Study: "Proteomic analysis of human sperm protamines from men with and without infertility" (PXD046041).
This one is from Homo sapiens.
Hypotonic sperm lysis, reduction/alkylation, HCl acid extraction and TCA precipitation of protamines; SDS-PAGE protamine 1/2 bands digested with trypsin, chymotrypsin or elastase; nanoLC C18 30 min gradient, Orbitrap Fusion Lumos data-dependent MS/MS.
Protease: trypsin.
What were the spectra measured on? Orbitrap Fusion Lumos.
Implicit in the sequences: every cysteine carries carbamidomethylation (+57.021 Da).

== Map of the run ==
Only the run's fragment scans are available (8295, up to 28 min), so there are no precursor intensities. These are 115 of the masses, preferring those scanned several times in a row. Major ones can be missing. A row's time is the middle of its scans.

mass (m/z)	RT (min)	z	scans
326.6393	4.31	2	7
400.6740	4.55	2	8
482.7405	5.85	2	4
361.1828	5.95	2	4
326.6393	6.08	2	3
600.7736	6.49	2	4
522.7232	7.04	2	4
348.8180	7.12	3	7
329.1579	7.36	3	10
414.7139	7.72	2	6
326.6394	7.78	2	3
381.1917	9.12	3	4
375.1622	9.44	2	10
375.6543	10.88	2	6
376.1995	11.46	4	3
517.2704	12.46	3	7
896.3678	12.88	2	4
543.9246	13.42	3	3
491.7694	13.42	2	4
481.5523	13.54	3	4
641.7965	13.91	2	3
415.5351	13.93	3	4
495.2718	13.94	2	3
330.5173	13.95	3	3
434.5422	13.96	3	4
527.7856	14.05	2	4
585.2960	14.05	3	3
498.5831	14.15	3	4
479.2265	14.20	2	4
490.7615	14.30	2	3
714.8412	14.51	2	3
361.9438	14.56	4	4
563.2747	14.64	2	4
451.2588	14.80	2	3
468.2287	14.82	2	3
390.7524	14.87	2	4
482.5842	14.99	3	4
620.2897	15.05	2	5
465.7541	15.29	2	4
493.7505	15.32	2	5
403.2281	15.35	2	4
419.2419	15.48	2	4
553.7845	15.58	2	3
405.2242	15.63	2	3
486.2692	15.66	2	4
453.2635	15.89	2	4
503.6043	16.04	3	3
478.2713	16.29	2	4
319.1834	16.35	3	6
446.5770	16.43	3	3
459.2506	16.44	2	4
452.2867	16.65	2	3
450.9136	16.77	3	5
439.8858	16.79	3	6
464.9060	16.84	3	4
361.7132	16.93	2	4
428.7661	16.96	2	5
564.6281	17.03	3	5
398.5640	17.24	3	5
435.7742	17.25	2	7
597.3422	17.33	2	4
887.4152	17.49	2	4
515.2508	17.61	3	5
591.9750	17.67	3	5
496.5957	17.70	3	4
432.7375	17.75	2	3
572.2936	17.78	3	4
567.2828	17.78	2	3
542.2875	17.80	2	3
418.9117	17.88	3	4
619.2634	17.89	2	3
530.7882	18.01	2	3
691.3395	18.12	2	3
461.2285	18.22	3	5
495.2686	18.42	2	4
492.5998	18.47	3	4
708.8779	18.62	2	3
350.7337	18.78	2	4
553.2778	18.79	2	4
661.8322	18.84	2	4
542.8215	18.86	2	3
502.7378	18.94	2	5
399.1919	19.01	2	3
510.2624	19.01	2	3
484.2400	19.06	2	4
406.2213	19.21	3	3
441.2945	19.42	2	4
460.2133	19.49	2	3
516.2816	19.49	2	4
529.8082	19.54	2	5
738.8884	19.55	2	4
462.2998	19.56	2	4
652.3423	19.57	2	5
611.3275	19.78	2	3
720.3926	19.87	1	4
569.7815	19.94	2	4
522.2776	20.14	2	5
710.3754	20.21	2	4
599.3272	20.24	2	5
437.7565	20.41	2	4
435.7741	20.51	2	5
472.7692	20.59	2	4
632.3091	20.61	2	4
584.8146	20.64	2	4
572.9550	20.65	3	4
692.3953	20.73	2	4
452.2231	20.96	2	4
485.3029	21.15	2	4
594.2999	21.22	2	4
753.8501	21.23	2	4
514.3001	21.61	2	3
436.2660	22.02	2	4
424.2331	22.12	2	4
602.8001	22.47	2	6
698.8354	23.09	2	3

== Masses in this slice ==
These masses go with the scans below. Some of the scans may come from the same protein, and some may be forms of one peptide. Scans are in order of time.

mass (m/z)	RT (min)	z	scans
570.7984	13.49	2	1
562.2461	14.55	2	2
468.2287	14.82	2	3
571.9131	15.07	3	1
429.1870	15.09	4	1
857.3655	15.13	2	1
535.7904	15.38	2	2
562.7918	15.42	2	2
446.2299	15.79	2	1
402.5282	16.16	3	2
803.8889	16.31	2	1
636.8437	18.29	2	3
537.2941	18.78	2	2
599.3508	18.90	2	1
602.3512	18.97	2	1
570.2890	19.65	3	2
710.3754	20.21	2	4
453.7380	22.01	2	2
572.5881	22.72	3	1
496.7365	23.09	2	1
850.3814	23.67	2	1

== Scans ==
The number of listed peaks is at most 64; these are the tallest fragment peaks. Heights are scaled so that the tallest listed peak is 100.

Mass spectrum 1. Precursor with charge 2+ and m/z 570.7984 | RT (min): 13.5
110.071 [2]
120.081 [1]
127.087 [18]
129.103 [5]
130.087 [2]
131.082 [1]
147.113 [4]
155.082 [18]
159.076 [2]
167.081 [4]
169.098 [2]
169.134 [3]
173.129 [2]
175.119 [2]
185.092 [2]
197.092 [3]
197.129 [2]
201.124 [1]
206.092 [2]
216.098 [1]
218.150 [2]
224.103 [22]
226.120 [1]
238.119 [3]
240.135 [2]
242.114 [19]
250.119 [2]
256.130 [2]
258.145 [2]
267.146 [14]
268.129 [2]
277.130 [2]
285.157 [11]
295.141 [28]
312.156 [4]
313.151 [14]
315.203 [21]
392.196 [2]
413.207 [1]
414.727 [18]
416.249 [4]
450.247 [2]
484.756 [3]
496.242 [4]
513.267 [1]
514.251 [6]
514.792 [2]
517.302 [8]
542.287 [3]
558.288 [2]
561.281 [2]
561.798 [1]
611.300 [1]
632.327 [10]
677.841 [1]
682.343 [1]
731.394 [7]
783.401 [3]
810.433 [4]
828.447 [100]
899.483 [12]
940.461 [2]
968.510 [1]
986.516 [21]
Best hit: GPSAPVDTTPAK
P(correct): 0.99
Fragment matches: a2 (127.087), y1-H2O (129.103), y1-NH3 (130.087), int. SA-CO (131.082), y1 (147.113), b2 (155.082), int. SA (159.076), int. PS-H2O (167.081), int. AP (169.098), int. PV-CO (169.134), int. PS (185.092), int. PV (197.129), y2-NH3 (201.124), y2 (218.150), b3-H2O (224.103), int. PSA-H2O (238.119), b3 (242.114), int. PSA (256.130), a4 (285.157), b4-H2O (295.141), int. PVD (312.156), b4 (313.151), y3 (315.203), b5-H2O (392.196), int. PVDT (413.207), y8++ (414.727), y4 (416.249), y9++ (450.247), y10-H2O++ (484.756), int. PVDTT (514.251), y5 (517.302), y11++ (542.287), parent-H2O++ (561.798), int. PVDTTP (611.300), y6 (632.327), y7 (731.394), y8-H2O (810.433), y8 (828.447), y9 (899.483), y10-H2O (968.510), y10 (986.516)

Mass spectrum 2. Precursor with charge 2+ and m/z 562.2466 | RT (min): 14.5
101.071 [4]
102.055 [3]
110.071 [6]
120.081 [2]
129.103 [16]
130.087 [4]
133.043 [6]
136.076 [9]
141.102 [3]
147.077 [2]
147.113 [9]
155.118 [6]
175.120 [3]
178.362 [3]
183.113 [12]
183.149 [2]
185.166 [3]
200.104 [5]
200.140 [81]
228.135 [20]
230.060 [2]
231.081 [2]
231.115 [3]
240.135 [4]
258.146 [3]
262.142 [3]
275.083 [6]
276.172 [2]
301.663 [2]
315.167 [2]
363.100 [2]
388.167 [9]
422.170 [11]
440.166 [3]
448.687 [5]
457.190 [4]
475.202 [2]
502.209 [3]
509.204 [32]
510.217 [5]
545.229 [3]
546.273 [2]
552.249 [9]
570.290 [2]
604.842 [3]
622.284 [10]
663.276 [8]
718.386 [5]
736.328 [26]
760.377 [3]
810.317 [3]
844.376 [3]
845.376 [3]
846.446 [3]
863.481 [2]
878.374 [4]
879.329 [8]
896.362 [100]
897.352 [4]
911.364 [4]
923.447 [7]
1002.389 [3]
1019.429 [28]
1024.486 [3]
Best hit: NICNISCDK
P(correct): 0.99
Fragment matches: y1-H2O (129.103), y1-NH3 (130.087), immonium C(cam) (133.043), y1 (147.113), a2 (200.140), b2 (228.135), y2 (262.142), int. CN (275.083), int. NIS (315.167), int. SCD (363.100), b3 (388.167), y3 (422.170), y7-NH3++ (440.166), y7++ (448.687), b4 (502.209), y4 (509.204), y5 (622.284), y6 (736.328), y7-NH3 (879.329), y7 (896.362)

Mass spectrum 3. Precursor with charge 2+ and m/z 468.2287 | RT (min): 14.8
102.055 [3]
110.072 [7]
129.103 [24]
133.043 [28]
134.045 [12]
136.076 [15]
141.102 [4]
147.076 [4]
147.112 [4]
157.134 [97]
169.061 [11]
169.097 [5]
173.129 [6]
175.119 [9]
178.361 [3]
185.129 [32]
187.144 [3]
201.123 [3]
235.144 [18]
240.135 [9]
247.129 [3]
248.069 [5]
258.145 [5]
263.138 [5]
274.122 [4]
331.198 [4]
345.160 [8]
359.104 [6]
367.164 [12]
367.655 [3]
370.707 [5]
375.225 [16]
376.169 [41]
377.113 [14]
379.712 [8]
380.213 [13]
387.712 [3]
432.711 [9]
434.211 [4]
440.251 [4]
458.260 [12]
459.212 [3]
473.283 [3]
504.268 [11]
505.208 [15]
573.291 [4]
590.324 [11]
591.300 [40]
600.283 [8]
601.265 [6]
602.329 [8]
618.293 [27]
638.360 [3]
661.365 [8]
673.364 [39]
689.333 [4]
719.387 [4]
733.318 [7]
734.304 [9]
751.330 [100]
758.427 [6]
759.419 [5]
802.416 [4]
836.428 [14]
Best hit: ALCSEKLD
P(correct): 0.99
Fragment matches: immonium E (102.055), immonium C(cam) (133.043), y1 (134.045), a2 (157.134), b2 (185.129), int. EK-H2O (240.135), y2 (247.129), int. CS (248.069), int. EK (258.145), int. LC (274.122), b3 (345.160), int. CSE-H2O (359.104), y6-H2O++ (367.164), y6-NH3++ (367.655), y3 (375.225), y6++ (376.169), int. CSE (377.113), y7++ (432.711), int. SEKL (458.260), y4 (504.268), int. CSEK (505.208), y5-H2O (573.291), y5 (591.300), b6 (689.333), y6-H2O (733.318), y6-NH3 (734.304), y6 (751.330), b7 (802.416)

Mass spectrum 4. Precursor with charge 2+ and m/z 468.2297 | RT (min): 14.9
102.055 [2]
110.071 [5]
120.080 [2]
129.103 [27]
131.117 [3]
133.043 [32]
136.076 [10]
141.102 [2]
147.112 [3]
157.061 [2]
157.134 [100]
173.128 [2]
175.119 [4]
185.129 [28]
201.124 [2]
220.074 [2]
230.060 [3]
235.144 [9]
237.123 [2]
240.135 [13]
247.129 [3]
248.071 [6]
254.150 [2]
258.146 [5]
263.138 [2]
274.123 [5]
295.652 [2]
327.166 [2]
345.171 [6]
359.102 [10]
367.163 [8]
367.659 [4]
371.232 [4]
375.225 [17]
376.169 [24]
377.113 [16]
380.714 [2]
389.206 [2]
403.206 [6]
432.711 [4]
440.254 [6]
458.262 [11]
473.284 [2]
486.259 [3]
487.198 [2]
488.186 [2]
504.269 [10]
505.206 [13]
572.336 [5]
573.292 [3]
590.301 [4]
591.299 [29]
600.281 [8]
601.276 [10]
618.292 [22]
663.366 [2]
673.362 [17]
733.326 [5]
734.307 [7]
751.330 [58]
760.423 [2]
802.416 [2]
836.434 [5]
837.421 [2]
The same precursor as scan 3 and at about the same time. Recurring here: that scan's b7, y2, y3, y4, y5, y6, y6++ and y7++.
Best hit: ALCSEKLD
P(correct): 0.99
Fragment matches: immonium E (102.055), immonium C(cam) (133.043), a2 (157.134), b2 (185.129), int. CS-CO (220.074), int. CS-H2O (230.060), int. EK-H2O (240.135), y2 (247.129), int. CS (248.071), int. EK (258.146), int. LC (274.123), b6++ (345.171), int. CSE-H2O (359.102), y6-H2O++ (367.163), y6-NH3++ (367.659), int. EKL (371.232), y3 (375.225), y6++ (376.169), int. CSE (377.113), y7++ (432.711), int. SEKL (458.262), y4-H2O (486.259), y4 (504.269), int. CSEK (505.206), y5-H2O (573.292), y5 (591.299), y6-H2O (733.326), y6-NH3 (734.307), y6 (751.330), b7 (802.416)

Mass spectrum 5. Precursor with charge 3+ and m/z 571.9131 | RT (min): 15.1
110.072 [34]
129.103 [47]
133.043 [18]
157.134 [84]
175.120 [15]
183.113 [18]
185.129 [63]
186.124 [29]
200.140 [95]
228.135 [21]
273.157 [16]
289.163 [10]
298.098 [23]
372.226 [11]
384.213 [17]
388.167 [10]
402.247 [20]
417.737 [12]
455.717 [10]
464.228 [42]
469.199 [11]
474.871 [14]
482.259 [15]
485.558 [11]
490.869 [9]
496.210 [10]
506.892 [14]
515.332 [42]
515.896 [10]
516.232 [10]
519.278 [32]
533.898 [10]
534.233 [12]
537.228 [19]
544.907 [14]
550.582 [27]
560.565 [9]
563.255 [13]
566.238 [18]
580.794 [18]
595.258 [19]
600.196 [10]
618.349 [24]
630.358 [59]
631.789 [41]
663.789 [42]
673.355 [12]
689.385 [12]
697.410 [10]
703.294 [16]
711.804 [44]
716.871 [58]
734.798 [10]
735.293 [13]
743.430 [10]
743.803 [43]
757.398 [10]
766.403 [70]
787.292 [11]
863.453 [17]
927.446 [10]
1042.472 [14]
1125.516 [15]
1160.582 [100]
Best hit: NLCHM(ox)DCHDLLNR
P(correct): 0.99
Fragment matches: immonium H (110.072), immonium C(cam) (133.043), y1 (175.120), a2 (200.140), b2 (228.135), y2 (289.163), y6++ (384.213), b3 (388.167), y3 (402.247), y7-NH3++ (455.717), y7++ (464.228), y4 (515.332), y12+++ (533.898), y12+++ M+1 (534.233), parent-CH4SO+++ (550.582), parent-NH3+++ (566.238), y9++ (595.258), y5 (630.358), y10-CH4SO++ (631.789), y10++ (663.789), y11-CH4SO++ (711.804), y11-H2O++ (734.798), y11-NH3++ (735.293), y11++ (743.803), b6 (787.292), y7 (927.446), y8 (1042.472), y9-CH4SO (1125.516)
Apparently also in the isolation window: ALVSGKPAESSAVAATEK (3+, m/z 572.64): b2 (185.129), y5 (519.278), y6 (618.349), y7 (689.385), y9 (863.453), y12 (1160.582)

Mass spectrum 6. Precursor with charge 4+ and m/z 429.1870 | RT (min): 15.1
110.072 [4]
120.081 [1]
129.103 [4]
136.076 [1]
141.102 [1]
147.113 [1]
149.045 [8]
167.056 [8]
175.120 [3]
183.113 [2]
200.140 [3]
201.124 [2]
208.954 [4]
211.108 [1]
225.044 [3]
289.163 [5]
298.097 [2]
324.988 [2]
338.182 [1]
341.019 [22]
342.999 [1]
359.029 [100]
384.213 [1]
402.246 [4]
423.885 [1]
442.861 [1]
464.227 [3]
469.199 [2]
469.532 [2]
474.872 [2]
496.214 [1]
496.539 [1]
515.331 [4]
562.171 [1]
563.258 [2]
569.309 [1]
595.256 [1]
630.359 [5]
The same neutral mass as scan 5, at another charge and at about the same time. Shared peaks include that scan's y1, y2, y3, y4, y5, y6++, y7++ and y9++.
Best hit: NLCHM(ox)DCHDLLNR
P(correct): 0.99
Fragment matches: immonium H (110.072), y1 (175.120), a2 (200.140), b2-NH3 (211.108), y2 (289.163), y6++ (384.213), y3 (402.246), y10+++ (442.861), y7++ (464.227), y4 (515.331), y9-CH4SO++ (563.258), y9++ (595.256), y5 (630.359)

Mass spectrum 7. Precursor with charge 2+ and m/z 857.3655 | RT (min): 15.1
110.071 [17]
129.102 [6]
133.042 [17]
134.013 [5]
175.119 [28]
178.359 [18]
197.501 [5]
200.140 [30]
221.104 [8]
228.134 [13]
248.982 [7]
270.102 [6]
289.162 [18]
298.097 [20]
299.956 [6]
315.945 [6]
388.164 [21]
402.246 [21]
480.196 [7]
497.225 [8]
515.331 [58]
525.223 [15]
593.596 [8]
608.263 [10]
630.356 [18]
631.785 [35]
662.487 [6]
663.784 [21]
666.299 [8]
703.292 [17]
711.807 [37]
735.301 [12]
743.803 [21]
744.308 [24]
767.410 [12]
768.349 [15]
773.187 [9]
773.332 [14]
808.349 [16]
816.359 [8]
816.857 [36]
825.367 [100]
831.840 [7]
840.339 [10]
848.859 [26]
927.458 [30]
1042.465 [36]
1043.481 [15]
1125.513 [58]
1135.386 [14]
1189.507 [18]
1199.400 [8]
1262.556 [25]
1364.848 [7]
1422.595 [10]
Same neutral mass as scan 5, in a different charge state and at about the same time. Recurring here: scan 5's y1, y2, y3, y4, y5, y8, y10++ and y11++.
Best hit: NLCHM(ox)DCHDLLNR
P(correct): 0.99
Fragment matches: immonium H (110.071), immonium C(cam) (133.042), y1 (175.119), a2 (200.140), b2 (228.134), int. CH-CO (270.102), y2 (289.162), int. CH (298.097), b3 (388.164), y3 (402.246), a4 (497.225), y4 (515.331), b4 (525.223), b5-CH4SO (608.263), y5 (630.356), y10-CH4SO++ (631.785), y10++ (663.784), y11-CH4SO++ (711.807), y11++ (743.803), y11++ M+1 (744.308), y6 (767.410), parent-CH4SO++ (825.367), parent-NH3++ (848.859), y8 (1042.465), y9-CH4SO (1125.513), y9 (1189.507), b9 (1199.400), y11-CH4SO (1422.595)

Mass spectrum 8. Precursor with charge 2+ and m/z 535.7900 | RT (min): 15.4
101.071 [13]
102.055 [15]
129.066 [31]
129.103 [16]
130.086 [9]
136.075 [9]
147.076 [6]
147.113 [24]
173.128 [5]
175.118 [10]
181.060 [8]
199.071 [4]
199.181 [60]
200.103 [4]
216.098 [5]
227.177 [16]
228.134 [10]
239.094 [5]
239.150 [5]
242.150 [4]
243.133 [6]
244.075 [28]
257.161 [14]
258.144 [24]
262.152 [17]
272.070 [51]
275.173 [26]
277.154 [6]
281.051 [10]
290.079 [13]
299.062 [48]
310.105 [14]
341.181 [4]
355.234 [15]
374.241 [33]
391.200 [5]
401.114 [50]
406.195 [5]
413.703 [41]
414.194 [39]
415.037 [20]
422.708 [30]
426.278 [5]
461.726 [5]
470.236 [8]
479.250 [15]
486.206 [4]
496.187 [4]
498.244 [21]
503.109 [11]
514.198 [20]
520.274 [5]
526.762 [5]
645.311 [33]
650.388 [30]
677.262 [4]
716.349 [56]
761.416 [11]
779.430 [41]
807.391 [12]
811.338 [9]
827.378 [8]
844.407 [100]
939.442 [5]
Best hit: LIQAFGHER
P(correct): 0.99
Fragment matches: immonium Q (101.071), immonium E (102.055), y1 (175.118), a2 (199.181), b2 (227.177), b3 (355.234), y7-H2O++ (413.703), y7-NH3++ (414.194), y7++ (422.708), y8++ (479.250), y4 (498.244), y5 (645.311), y6 (716.349), y7-NH3 (827.378), y7 (844.407)

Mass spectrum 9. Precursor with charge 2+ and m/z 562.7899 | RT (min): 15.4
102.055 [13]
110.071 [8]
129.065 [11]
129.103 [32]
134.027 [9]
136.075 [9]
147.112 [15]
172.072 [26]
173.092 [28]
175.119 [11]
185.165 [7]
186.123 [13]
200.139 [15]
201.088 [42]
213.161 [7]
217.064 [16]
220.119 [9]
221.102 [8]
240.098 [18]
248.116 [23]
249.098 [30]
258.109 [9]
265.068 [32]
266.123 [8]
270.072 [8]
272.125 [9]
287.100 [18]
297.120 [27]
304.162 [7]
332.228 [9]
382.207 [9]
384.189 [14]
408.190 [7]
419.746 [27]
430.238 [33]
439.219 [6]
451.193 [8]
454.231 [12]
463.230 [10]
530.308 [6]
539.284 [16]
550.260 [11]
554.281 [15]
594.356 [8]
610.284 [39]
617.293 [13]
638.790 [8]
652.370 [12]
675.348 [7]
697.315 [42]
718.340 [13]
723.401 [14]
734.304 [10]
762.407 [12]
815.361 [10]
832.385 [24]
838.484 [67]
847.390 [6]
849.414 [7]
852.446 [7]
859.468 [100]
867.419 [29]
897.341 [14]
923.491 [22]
Best hit: NGDPFYVGKK
P(correct): 0.95
Fragment matches: y1-H2O (129.103), immonium Y (136.075), y1 (147.112), b2 (172.072), b3-NH3 (270.072), b3 (287.100), y3 (332.228), y7++ (419.746), parent-NH3++ (554.281), y5 (594.356), y7 (838.484)
Apparently also in the isolation window: AEAEALYQTK (2+, m/z 562.29): b2 (201.088), b3 (272.125), y4 (539.284), y5 (652.370), y6 (723.401), y7 (852.446), y8 (923.491)

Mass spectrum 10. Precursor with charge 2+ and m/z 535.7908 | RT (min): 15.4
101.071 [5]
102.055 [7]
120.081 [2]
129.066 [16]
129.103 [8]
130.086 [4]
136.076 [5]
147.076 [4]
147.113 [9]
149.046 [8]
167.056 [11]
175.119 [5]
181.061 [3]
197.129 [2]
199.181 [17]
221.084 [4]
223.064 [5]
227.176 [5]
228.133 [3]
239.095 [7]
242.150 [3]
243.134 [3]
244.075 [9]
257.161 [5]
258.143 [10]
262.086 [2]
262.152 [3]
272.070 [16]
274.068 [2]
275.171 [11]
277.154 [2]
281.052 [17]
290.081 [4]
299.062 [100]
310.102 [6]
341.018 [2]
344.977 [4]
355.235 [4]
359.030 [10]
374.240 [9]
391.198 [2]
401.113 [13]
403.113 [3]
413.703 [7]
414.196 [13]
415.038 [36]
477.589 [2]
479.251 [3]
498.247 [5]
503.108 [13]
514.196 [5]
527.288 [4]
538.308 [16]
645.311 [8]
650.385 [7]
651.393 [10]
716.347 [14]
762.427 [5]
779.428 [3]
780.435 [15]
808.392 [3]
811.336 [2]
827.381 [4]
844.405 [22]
Same precursor as scan 8 and at about the same time. The peaks in common include that scan's b2, b3, y1, y4, y5, y6, y7 and y8++.
Best hit: LIQAFGHER
P(correct): 0.99
Fragment matches: immonium Q (101.071), immonium E (102.055), immonium F (120.081), y1 (175.119), a2 (199.181), b2 (227.176), b3 (355.235), y7-H2O++ (413.703), y7-NH3++ (414.196), y8++ (479.251), y4 (498.247), y5 (645.311), y6 (716.347), y7-NH3 (827.381), y7 (844.405)

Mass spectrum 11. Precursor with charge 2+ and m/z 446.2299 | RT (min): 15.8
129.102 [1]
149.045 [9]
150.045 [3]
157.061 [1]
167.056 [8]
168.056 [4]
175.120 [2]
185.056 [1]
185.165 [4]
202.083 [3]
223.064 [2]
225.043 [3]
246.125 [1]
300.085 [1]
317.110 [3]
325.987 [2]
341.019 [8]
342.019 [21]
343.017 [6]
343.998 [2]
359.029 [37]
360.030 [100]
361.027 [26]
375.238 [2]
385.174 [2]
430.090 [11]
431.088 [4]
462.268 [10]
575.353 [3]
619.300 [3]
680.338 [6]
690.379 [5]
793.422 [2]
Best hit: SNDLSSLR
P(correct): 0.85
Lower-ranked matches: something unlisted (0.15)
Fragment matches: y1 (175.120), b2-NH3 (185.056), b2 (202.083), b3-NH3 (300.085), b3 (317.110), y3 (375.238), y4 (462.268), y5 (575.353), y6 (690.379)

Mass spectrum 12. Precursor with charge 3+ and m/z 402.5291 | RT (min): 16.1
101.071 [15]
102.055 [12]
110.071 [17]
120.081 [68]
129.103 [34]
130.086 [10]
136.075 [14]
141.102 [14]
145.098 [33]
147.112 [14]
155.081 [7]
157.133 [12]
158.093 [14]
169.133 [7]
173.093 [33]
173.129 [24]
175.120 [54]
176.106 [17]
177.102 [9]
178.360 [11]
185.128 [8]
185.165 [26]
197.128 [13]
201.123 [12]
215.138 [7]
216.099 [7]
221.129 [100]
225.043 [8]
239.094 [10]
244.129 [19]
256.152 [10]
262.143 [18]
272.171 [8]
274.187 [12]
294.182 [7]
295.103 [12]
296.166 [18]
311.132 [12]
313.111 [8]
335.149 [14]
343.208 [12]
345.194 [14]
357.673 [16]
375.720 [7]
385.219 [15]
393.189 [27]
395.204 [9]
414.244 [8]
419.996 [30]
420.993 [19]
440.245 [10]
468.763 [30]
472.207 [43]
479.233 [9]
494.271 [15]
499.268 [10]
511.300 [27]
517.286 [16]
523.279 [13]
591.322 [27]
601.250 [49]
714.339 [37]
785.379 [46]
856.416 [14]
Best hit: TFTAALEHCR
P(correct): 0.99
Fragment matches: immonium E (102.055), immonium H (110.071), immonium F (120.081), int. TA-CO (145.098), int. TA-H2O (155.081), int. AL-CO (157.133), y1-NH3 (158.093), int. TA (173.093), y1 (175.120), int. AL (185.128), a2 (221.129), int. TAA (244.129), y2 (335.149), y5++ (357.673), y6++ (393.189), y3 (472.207), y8++ (479.233), y4 (601.250), y5 (714.339), y6 (785.379), y7 (856.416)

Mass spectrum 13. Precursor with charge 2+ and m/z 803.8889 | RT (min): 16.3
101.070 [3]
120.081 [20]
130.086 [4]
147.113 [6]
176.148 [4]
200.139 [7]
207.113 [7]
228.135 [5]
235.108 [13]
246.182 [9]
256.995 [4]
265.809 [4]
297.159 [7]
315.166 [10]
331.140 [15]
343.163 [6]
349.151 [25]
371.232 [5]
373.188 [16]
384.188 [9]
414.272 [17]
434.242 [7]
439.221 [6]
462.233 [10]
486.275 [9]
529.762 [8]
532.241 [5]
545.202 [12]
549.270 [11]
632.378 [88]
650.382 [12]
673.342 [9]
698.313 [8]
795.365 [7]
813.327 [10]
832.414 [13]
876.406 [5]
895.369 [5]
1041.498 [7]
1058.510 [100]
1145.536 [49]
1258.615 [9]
Best hit: FSNLSPESQQQDVK
P(correct): 0.99
Fragment matches: immonium Q (101.070), immonium F (120.081), y1-NH3 (130.086), y1 (147.113), int. NL-CO (200.139), a2 (207.113), int. NL (228.135), b2 (235.108), y2 (246.182), int. SNL (315.166), b3-H2O (331.140), int. QDV (343.163), b3 (349.151), a4 (434.242), b4 (462.233), y9++ (529.762), b5-NH3 (532.241), b5 (549.270), int. PESQQQ (698.313), parent-NH3++ (795.365), y7 (832.414), y9-NH3 (1041.498), y9 (1058.510), y10 (1145.536), y11 (1258.615)

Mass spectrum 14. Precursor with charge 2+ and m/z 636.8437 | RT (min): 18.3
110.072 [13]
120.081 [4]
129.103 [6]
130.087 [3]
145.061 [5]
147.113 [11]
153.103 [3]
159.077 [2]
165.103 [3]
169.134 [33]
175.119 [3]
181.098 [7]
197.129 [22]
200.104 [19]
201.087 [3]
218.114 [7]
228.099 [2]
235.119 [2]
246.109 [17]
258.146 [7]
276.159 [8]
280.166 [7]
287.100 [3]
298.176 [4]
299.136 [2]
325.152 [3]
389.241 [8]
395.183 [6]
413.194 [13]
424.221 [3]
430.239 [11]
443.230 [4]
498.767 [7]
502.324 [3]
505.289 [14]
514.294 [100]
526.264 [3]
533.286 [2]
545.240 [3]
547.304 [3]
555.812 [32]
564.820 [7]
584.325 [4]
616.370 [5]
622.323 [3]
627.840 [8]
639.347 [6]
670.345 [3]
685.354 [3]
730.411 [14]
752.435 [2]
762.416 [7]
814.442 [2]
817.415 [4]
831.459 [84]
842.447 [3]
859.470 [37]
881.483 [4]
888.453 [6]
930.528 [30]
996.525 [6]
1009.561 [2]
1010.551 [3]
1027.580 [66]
Best hit: SGTPVTNNLLEK
P(correct): 0.99
Fragment matches: y1-H2O (129.103), y1-NH3 (130.087), b2 (145.061), y1 (147.113), int. GT (159.077), int. PV-CO (169.134), int. PV (197.129), a3 (218.114), b3-H2O (228.099), b3 (246.109), y2-H2O (258.146), y2 (276.159), int. TPV-H2O (280.166), int. TPV (298.176), b4-H2O (325.152), y3 (389.241), b5-H2O (424.221), int. TNNL (443.230), y4 (502.324), y9-H2O++ (505.289), y9++ (514.294), int. PVTNN (526.264), y10-H2O++ (555.812), y10++ (564.820), y11-H2O++ (584.325), y5 (616.370), parent-H2O++ (627.840), int. PVTNNL (639.347), y6 (730.411), y7 (831.459), y8 (930.528), y9-NH3 (1010.551), y9 (1027.580)

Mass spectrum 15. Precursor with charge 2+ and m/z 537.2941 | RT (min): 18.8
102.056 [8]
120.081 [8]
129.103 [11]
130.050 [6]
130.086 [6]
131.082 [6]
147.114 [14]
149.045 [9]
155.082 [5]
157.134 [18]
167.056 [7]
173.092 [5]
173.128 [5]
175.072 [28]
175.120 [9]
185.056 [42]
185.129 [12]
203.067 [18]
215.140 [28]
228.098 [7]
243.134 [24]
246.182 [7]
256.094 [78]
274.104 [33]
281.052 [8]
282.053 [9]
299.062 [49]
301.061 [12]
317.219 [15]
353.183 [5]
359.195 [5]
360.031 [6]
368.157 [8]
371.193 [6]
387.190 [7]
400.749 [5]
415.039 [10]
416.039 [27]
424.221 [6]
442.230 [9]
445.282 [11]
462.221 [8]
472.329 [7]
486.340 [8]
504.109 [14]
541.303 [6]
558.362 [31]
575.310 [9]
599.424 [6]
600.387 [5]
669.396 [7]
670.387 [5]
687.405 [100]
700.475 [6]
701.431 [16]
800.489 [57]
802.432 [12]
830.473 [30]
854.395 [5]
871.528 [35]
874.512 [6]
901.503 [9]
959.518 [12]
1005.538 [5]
Best hit: DSAIELQAVK
P(correct): 0.99
Fragment matches: immonium E (102.056), y1-H2O (129.103), y1-NH3 (130.086), y1 (147.114), int. AI-CO (157.134), a2 (175.072), b2-H2O (185.056), int. AI (185.129), b2 (203.067), int. IE-CO (215.140), int. IE (243.134), y2 (246.182), b3-H2O (256.094), b3 (274.104), y3 (317.219), int. ELQ-H2O (353.183), a4 (359.195), int. ELQ (371.193), b4 (387.190), y7++ (400.749), int. ELQA (442.230), y4 (445.282), y5 (558.362), y6-H2O (669.396), y6 (687.405), y7 (800.489), y8 (871.528)

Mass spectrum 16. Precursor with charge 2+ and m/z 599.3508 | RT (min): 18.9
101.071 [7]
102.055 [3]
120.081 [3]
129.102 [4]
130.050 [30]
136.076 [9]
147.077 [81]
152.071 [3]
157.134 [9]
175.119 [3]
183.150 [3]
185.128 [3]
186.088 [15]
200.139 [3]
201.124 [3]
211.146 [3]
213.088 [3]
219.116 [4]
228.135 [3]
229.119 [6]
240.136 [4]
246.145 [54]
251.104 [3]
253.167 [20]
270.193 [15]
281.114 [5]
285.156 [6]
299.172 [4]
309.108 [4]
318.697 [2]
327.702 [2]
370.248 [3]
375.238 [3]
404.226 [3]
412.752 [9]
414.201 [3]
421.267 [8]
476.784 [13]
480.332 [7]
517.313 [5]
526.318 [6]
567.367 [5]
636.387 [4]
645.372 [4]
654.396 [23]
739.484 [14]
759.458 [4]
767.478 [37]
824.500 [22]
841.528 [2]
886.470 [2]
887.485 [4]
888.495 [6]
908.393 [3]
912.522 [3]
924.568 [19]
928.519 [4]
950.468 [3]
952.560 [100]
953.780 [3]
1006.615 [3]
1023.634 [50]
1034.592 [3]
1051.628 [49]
Best hit: IRPISSIGQVQ
P(correct): 0.99
Fragment matches: immonium Q (101.071), y1-NH3 (130.050), y1 (147.077), int. PI-CO (183.150), int. GQ (186.088), int. IS (201.124), int. PI (211.146), y2-H2O (228.135), y2-NH3 (229.119), y2 (246.145), b2-NH3 (253.167), b2 (270.193), int. GQV (285.156), int. IGQ (299.172), b6-H2O++ (318.697), b6++ (327.702), b7-H2O++ (375.238), b8++ (412.752), y4-NH3 (414.201), b9++ (476.784), b4 (480.332), b10-H2O++ (517.313), b10++ (526.318), b5 (567.367), b6-H2O (636.387), b6 (654.396), a7 (739.484), b7 (767.478), b8 (824.500), a9 (924.568), y9 (928.519), b9 (952.560), a10 (1023.634), b10 (1051.628)

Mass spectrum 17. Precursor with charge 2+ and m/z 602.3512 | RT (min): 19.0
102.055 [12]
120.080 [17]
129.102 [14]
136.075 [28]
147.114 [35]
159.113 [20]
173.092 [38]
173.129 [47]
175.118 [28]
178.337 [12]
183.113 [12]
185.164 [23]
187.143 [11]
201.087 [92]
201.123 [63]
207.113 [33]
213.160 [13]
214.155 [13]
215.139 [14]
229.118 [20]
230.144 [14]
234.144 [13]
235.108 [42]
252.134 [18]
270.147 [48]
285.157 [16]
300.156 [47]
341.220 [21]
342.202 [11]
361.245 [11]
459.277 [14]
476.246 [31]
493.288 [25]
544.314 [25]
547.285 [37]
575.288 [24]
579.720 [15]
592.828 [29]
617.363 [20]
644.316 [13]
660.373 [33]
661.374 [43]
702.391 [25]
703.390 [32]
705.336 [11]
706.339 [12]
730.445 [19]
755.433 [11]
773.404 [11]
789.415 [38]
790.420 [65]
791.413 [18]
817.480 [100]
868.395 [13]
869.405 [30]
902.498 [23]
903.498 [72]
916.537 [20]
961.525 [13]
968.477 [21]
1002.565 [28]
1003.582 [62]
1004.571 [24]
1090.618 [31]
Best hit: LSSVSLQQTIK
P(correct): 0.99
Fragment matches: y1-H2O (129.102), y1 (147.114), a2 (173.129), b2-H2O (183.113), b2 (201.123), b3-H2O (270.147), y3 (361.245), y9-H2O++ (493.288), y5 (617.363), y6 (730.445), y7 (817.480), y8 (916.537), y9 (1003.582), y10 (1090.618)

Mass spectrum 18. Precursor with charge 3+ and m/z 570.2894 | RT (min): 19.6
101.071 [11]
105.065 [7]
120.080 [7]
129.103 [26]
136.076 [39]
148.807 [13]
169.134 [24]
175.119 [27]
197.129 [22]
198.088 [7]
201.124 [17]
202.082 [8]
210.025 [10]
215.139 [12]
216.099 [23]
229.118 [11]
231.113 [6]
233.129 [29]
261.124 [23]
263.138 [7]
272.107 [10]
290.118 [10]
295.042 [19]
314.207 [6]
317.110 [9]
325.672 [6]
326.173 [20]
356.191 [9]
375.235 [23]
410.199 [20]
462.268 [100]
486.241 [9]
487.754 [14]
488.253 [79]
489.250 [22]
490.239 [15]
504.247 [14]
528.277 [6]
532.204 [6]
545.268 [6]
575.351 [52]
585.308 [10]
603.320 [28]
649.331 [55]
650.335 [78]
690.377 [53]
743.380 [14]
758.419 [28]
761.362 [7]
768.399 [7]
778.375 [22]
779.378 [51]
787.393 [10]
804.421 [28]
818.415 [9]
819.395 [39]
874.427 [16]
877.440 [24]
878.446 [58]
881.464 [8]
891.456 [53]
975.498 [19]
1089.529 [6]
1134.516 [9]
Best hit: no peptide assigned

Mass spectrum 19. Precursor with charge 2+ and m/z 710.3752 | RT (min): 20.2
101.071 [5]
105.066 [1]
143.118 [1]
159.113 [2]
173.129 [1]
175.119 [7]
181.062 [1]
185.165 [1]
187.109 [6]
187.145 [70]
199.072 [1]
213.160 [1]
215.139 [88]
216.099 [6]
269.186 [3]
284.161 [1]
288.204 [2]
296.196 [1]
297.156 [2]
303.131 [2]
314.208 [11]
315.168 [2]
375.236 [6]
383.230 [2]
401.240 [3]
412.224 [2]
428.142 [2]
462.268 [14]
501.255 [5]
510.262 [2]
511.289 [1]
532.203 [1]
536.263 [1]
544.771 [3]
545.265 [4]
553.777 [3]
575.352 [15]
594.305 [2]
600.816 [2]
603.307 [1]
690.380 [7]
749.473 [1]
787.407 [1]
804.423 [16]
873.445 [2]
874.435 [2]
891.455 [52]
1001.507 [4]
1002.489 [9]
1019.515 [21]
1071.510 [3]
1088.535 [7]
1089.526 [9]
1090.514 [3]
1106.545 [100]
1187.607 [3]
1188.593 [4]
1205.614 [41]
Against scan 11, the neutral mass is about 528.29 Da heavier. The peaks in common include that scan's y1, y3, y4, y5 and y6.
Best hit: TLVSQSNDLSSLR
P(correct): 0.99
Fragment matches: immonium Q (101.071), int. VS-CO (159.113), y1 (175.119), int. LV-CO (185.165), int. VS (187.109), a2 (187.145), int. LV (213.160), b2 (215.139), int. SQ (216.099), y2 (288.204), b3-H2O (296.196), int. VSQ-H2O (297.156), int. SQS (303.131), b3 (314.208), int. VSQ (315.168), y3 (375.236), b4-H2O (383.230), b4 (401.240), y4 (462.268), y9-H2O++ (501.255), y9++ (510.262), b5-H2O (511.289), y10-H2O++ (544.771), y10-NH3++ (545.265), y10++ (553.777), y5 (575.352), y11-H2O++ (594.305), y11++ (603.307), y6 (690.380), y7 (804.423), y8-H2O (873.445), y8-NH3 (874.435), y8 (891.455), y9-H2O (1001.507), y9-NH3 (1002.489), y9 (1019.515), y10-H2O (1088.535), y10-NH3 (1089.526), y10 (1106.545), y11-H2O (1187.607), y11-NH3 (1188.593), y11 (1205.614)

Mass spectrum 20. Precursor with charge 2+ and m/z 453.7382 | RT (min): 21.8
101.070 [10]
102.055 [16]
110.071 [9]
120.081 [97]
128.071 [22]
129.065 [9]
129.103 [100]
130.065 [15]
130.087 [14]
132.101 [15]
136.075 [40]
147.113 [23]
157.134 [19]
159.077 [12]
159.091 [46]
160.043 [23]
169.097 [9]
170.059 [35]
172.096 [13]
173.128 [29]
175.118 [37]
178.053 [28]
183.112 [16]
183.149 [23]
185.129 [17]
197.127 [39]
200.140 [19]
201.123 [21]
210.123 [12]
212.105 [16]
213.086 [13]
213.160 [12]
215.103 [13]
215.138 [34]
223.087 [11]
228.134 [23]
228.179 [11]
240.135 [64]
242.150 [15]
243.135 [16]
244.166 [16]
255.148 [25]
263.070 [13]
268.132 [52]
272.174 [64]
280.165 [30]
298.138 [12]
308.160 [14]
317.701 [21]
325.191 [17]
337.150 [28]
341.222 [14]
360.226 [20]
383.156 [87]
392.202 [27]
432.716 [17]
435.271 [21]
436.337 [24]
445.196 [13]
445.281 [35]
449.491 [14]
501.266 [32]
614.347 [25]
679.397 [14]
Best hit: unidentified

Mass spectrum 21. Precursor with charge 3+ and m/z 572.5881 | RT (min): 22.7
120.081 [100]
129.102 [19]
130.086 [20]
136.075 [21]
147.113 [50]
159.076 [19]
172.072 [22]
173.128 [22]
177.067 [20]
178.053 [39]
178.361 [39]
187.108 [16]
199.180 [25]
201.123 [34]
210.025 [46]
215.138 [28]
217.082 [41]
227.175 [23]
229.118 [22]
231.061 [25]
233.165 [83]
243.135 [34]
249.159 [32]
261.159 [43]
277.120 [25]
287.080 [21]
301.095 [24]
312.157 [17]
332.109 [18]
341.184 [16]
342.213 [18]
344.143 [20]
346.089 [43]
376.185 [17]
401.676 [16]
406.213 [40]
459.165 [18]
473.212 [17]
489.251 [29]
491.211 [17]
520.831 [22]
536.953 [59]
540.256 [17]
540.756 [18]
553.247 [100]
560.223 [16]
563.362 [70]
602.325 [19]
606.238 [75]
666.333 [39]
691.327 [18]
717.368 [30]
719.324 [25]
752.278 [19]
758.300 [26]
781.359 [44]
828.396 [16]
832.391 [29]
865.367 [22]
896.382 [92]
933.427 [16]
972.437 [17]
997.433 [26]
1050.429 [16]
Best hit: FLDDDLTDDIM(ox)CVK
P(correct): 0.99
Fragment matches: immonium F (120.081), y1-H2O (129.102), y1-NH3 (130.086), y1 (147.113), int. LD-CO (201.123), int. LT (215.138), int. TD (217.082), int. LD (229.118), int. DD (231.061), a2 (233.165), b2 (261.159), int. TDD (332.109), int. LDD (344.143), int. DDD (346.089), b3 (376.185), y3 (406.213), y4-CH4SO (489.251), b4 (491.211), y4 (553.247), b5 (606.238), y5 (666.333), a6 (691.327), b6 (719.324), y6 (781.359), y7-CH4SO (832.391), y7 (896.382), y8 (997.433), b9 (1050.429)

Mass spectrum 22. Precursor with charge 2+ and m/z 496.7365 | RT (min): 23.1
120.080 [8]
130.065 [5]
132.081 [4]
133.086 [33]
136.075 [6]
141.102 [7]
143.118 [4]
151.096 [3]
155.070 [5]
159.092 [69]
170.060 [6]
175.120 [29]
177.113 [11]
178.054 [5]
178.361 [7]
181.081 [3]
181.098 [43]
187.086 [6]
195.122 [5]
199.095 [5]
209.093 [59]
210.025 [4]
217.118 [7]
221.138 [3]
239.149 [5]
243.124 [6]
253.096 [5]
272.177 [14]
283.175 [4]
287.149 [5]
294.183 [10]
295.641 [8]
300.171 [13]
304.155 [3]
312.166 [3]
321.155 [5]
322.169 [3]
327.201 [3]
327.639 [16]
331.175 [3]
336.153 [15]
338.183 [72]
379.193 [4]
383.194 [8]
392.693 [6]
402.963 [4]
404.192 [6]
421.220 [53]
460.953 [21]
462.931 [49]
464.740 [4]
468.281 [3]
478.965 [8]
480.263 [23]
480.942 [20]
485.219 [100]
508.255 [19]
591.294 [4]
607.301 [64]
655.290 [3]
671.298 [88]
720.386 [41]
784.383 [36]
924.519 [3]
Best hit: (pyro)-QPLWM(ox)YR
P(correct): 0.99
Fragment matches: immonium Y (136.075), immonium W (159.092), y1 (175.120), a2 (181.098), b2 (209.093), int. LW-CO (272.177), a3 (294.183), int. LW (300.171), y4-CH4SO++ (304.155), y2-NH3 (321.155), y4-NH3++ (327.639), y4++ (336.153), y2 (338.183), y5++ (392.693), y3-CH4SO (421.220), parent-CH4SO++ (464.740), a4 (480.263), y3 (485.219), b4 (508.255), b5-CH4SO (591.294), y4-CH4SO (607.301), b5 (655.290), y4 (671.298), y5-CH4SO (720.386), y5 (784.383)

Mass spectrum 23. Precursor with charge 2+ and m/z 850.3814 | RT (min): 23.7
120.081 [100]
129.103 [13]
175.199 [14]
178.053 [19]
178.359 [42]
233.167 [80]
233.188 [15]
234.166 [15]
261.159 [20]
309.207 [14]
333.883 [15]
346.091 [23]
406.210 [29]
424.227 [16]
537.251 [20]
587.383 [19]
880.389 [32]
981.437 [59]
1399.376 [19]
Compared with scan 21, the neutral mass is about 15.99 Da lighter. The peaks in common include that scan's b2 and y3. Moved by the same mass: scan 21's y4 to 537.251, y7 to 880.389, y8 to 981.437.
Best hit: FLDDDLTDDIMCVK
P(correct): 0.90
Fragment matches: immonium F (120.081), y1-H2O (129.103), a2 (233.167), b2 (261.159), y3 (406.210), y4 (537.251), y7 (880.389), y8 (981.437)

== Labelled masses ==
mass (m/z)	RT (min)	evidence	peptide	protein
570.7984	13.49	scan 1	GPSAPVDTTPAK	DCDC2C
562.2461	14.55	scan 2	NICNISCDK	LALBA of Bos taurus, a contaminant
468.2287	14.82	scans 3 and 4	ALCSEKLD	LALBA of Bos taurus, a contaminant
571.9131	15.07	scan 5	NLCHM(ox)DCHDLLNR	SPACA5
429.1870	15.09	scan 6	NLCHM(ox)DCHDLLNR	SPACA5
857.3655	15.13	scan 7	NLCHM(ox)DCHDLLNR	SPACA5
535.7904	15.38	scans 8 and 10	LIQAFGHER	ALMS1
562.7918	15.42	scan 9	NGDPFYVGKK	DCDC2C
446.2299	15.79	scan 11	SNDLSSLR	SPACA9
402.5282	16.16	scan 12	TFTAALEHCR	SPACA9
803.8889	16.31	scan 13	FSNLSPESQQQDVK	SPATA31H1
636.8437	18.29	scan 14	SGTPVTNNLLEK	SPACA9
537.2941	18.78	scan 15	DSAIELQAVK	CYLC2
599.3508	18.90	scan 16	IRPISSIGQVQ	SPACA9
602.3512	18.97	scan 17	LSSVSLQQTIK	SPATA31H1
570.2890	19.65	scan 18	unknown	-
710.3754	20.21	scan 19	TLVSQSNDLSSLR	SPACA9
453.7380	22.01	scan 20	unknown	-
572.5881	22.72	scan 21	FLDDDLTDDIM(ox)CVK	LALBA of Bos taurus, a contaminant
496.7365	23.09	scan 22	(pyro)-QPLWM(ox)YR	CYLC2
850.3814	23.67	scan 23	FLDDDLTDDIMCVK	LALBA of Bos taurus, a contaminant

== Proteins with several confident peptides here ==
- Scans 1 and 9: 2 peptides of Doublecortin domain-containing protein 2C (DCDC2C, A8MYV0). These scans cover residues 5-16 and 23-32 of its 364 residues.
- Scans 2, 3, 4, 21 and 23: 3 peptides of Alpha-lactalbumin (LALBA, P00711, Bos taurus), a common contaminant. These scans cover residues 90-112 and 128-135 of its 142 residues.
- Scans 11, 12, 14, 16 and 19: 5 peptides of Sperm acrosome-associated protein 9 (SPACA9, Q96E40). These scans cover residues 24-33, 40-50, 88-99 and 102-114 of its 222 residues.
- Scans 13 and 17: 2 peptides of Spermatogenesis-associated protein 31H1 (SPATA31H1, Q68DN1). These scans cover residues 48-61 and 79-89 of its 1984 residues.
- Scans 15 and 22: 2 peptides of Cylicin-2 (CYLC2, Q14093). These scans cover residues 73-79 and 229-238 of its 348 residues.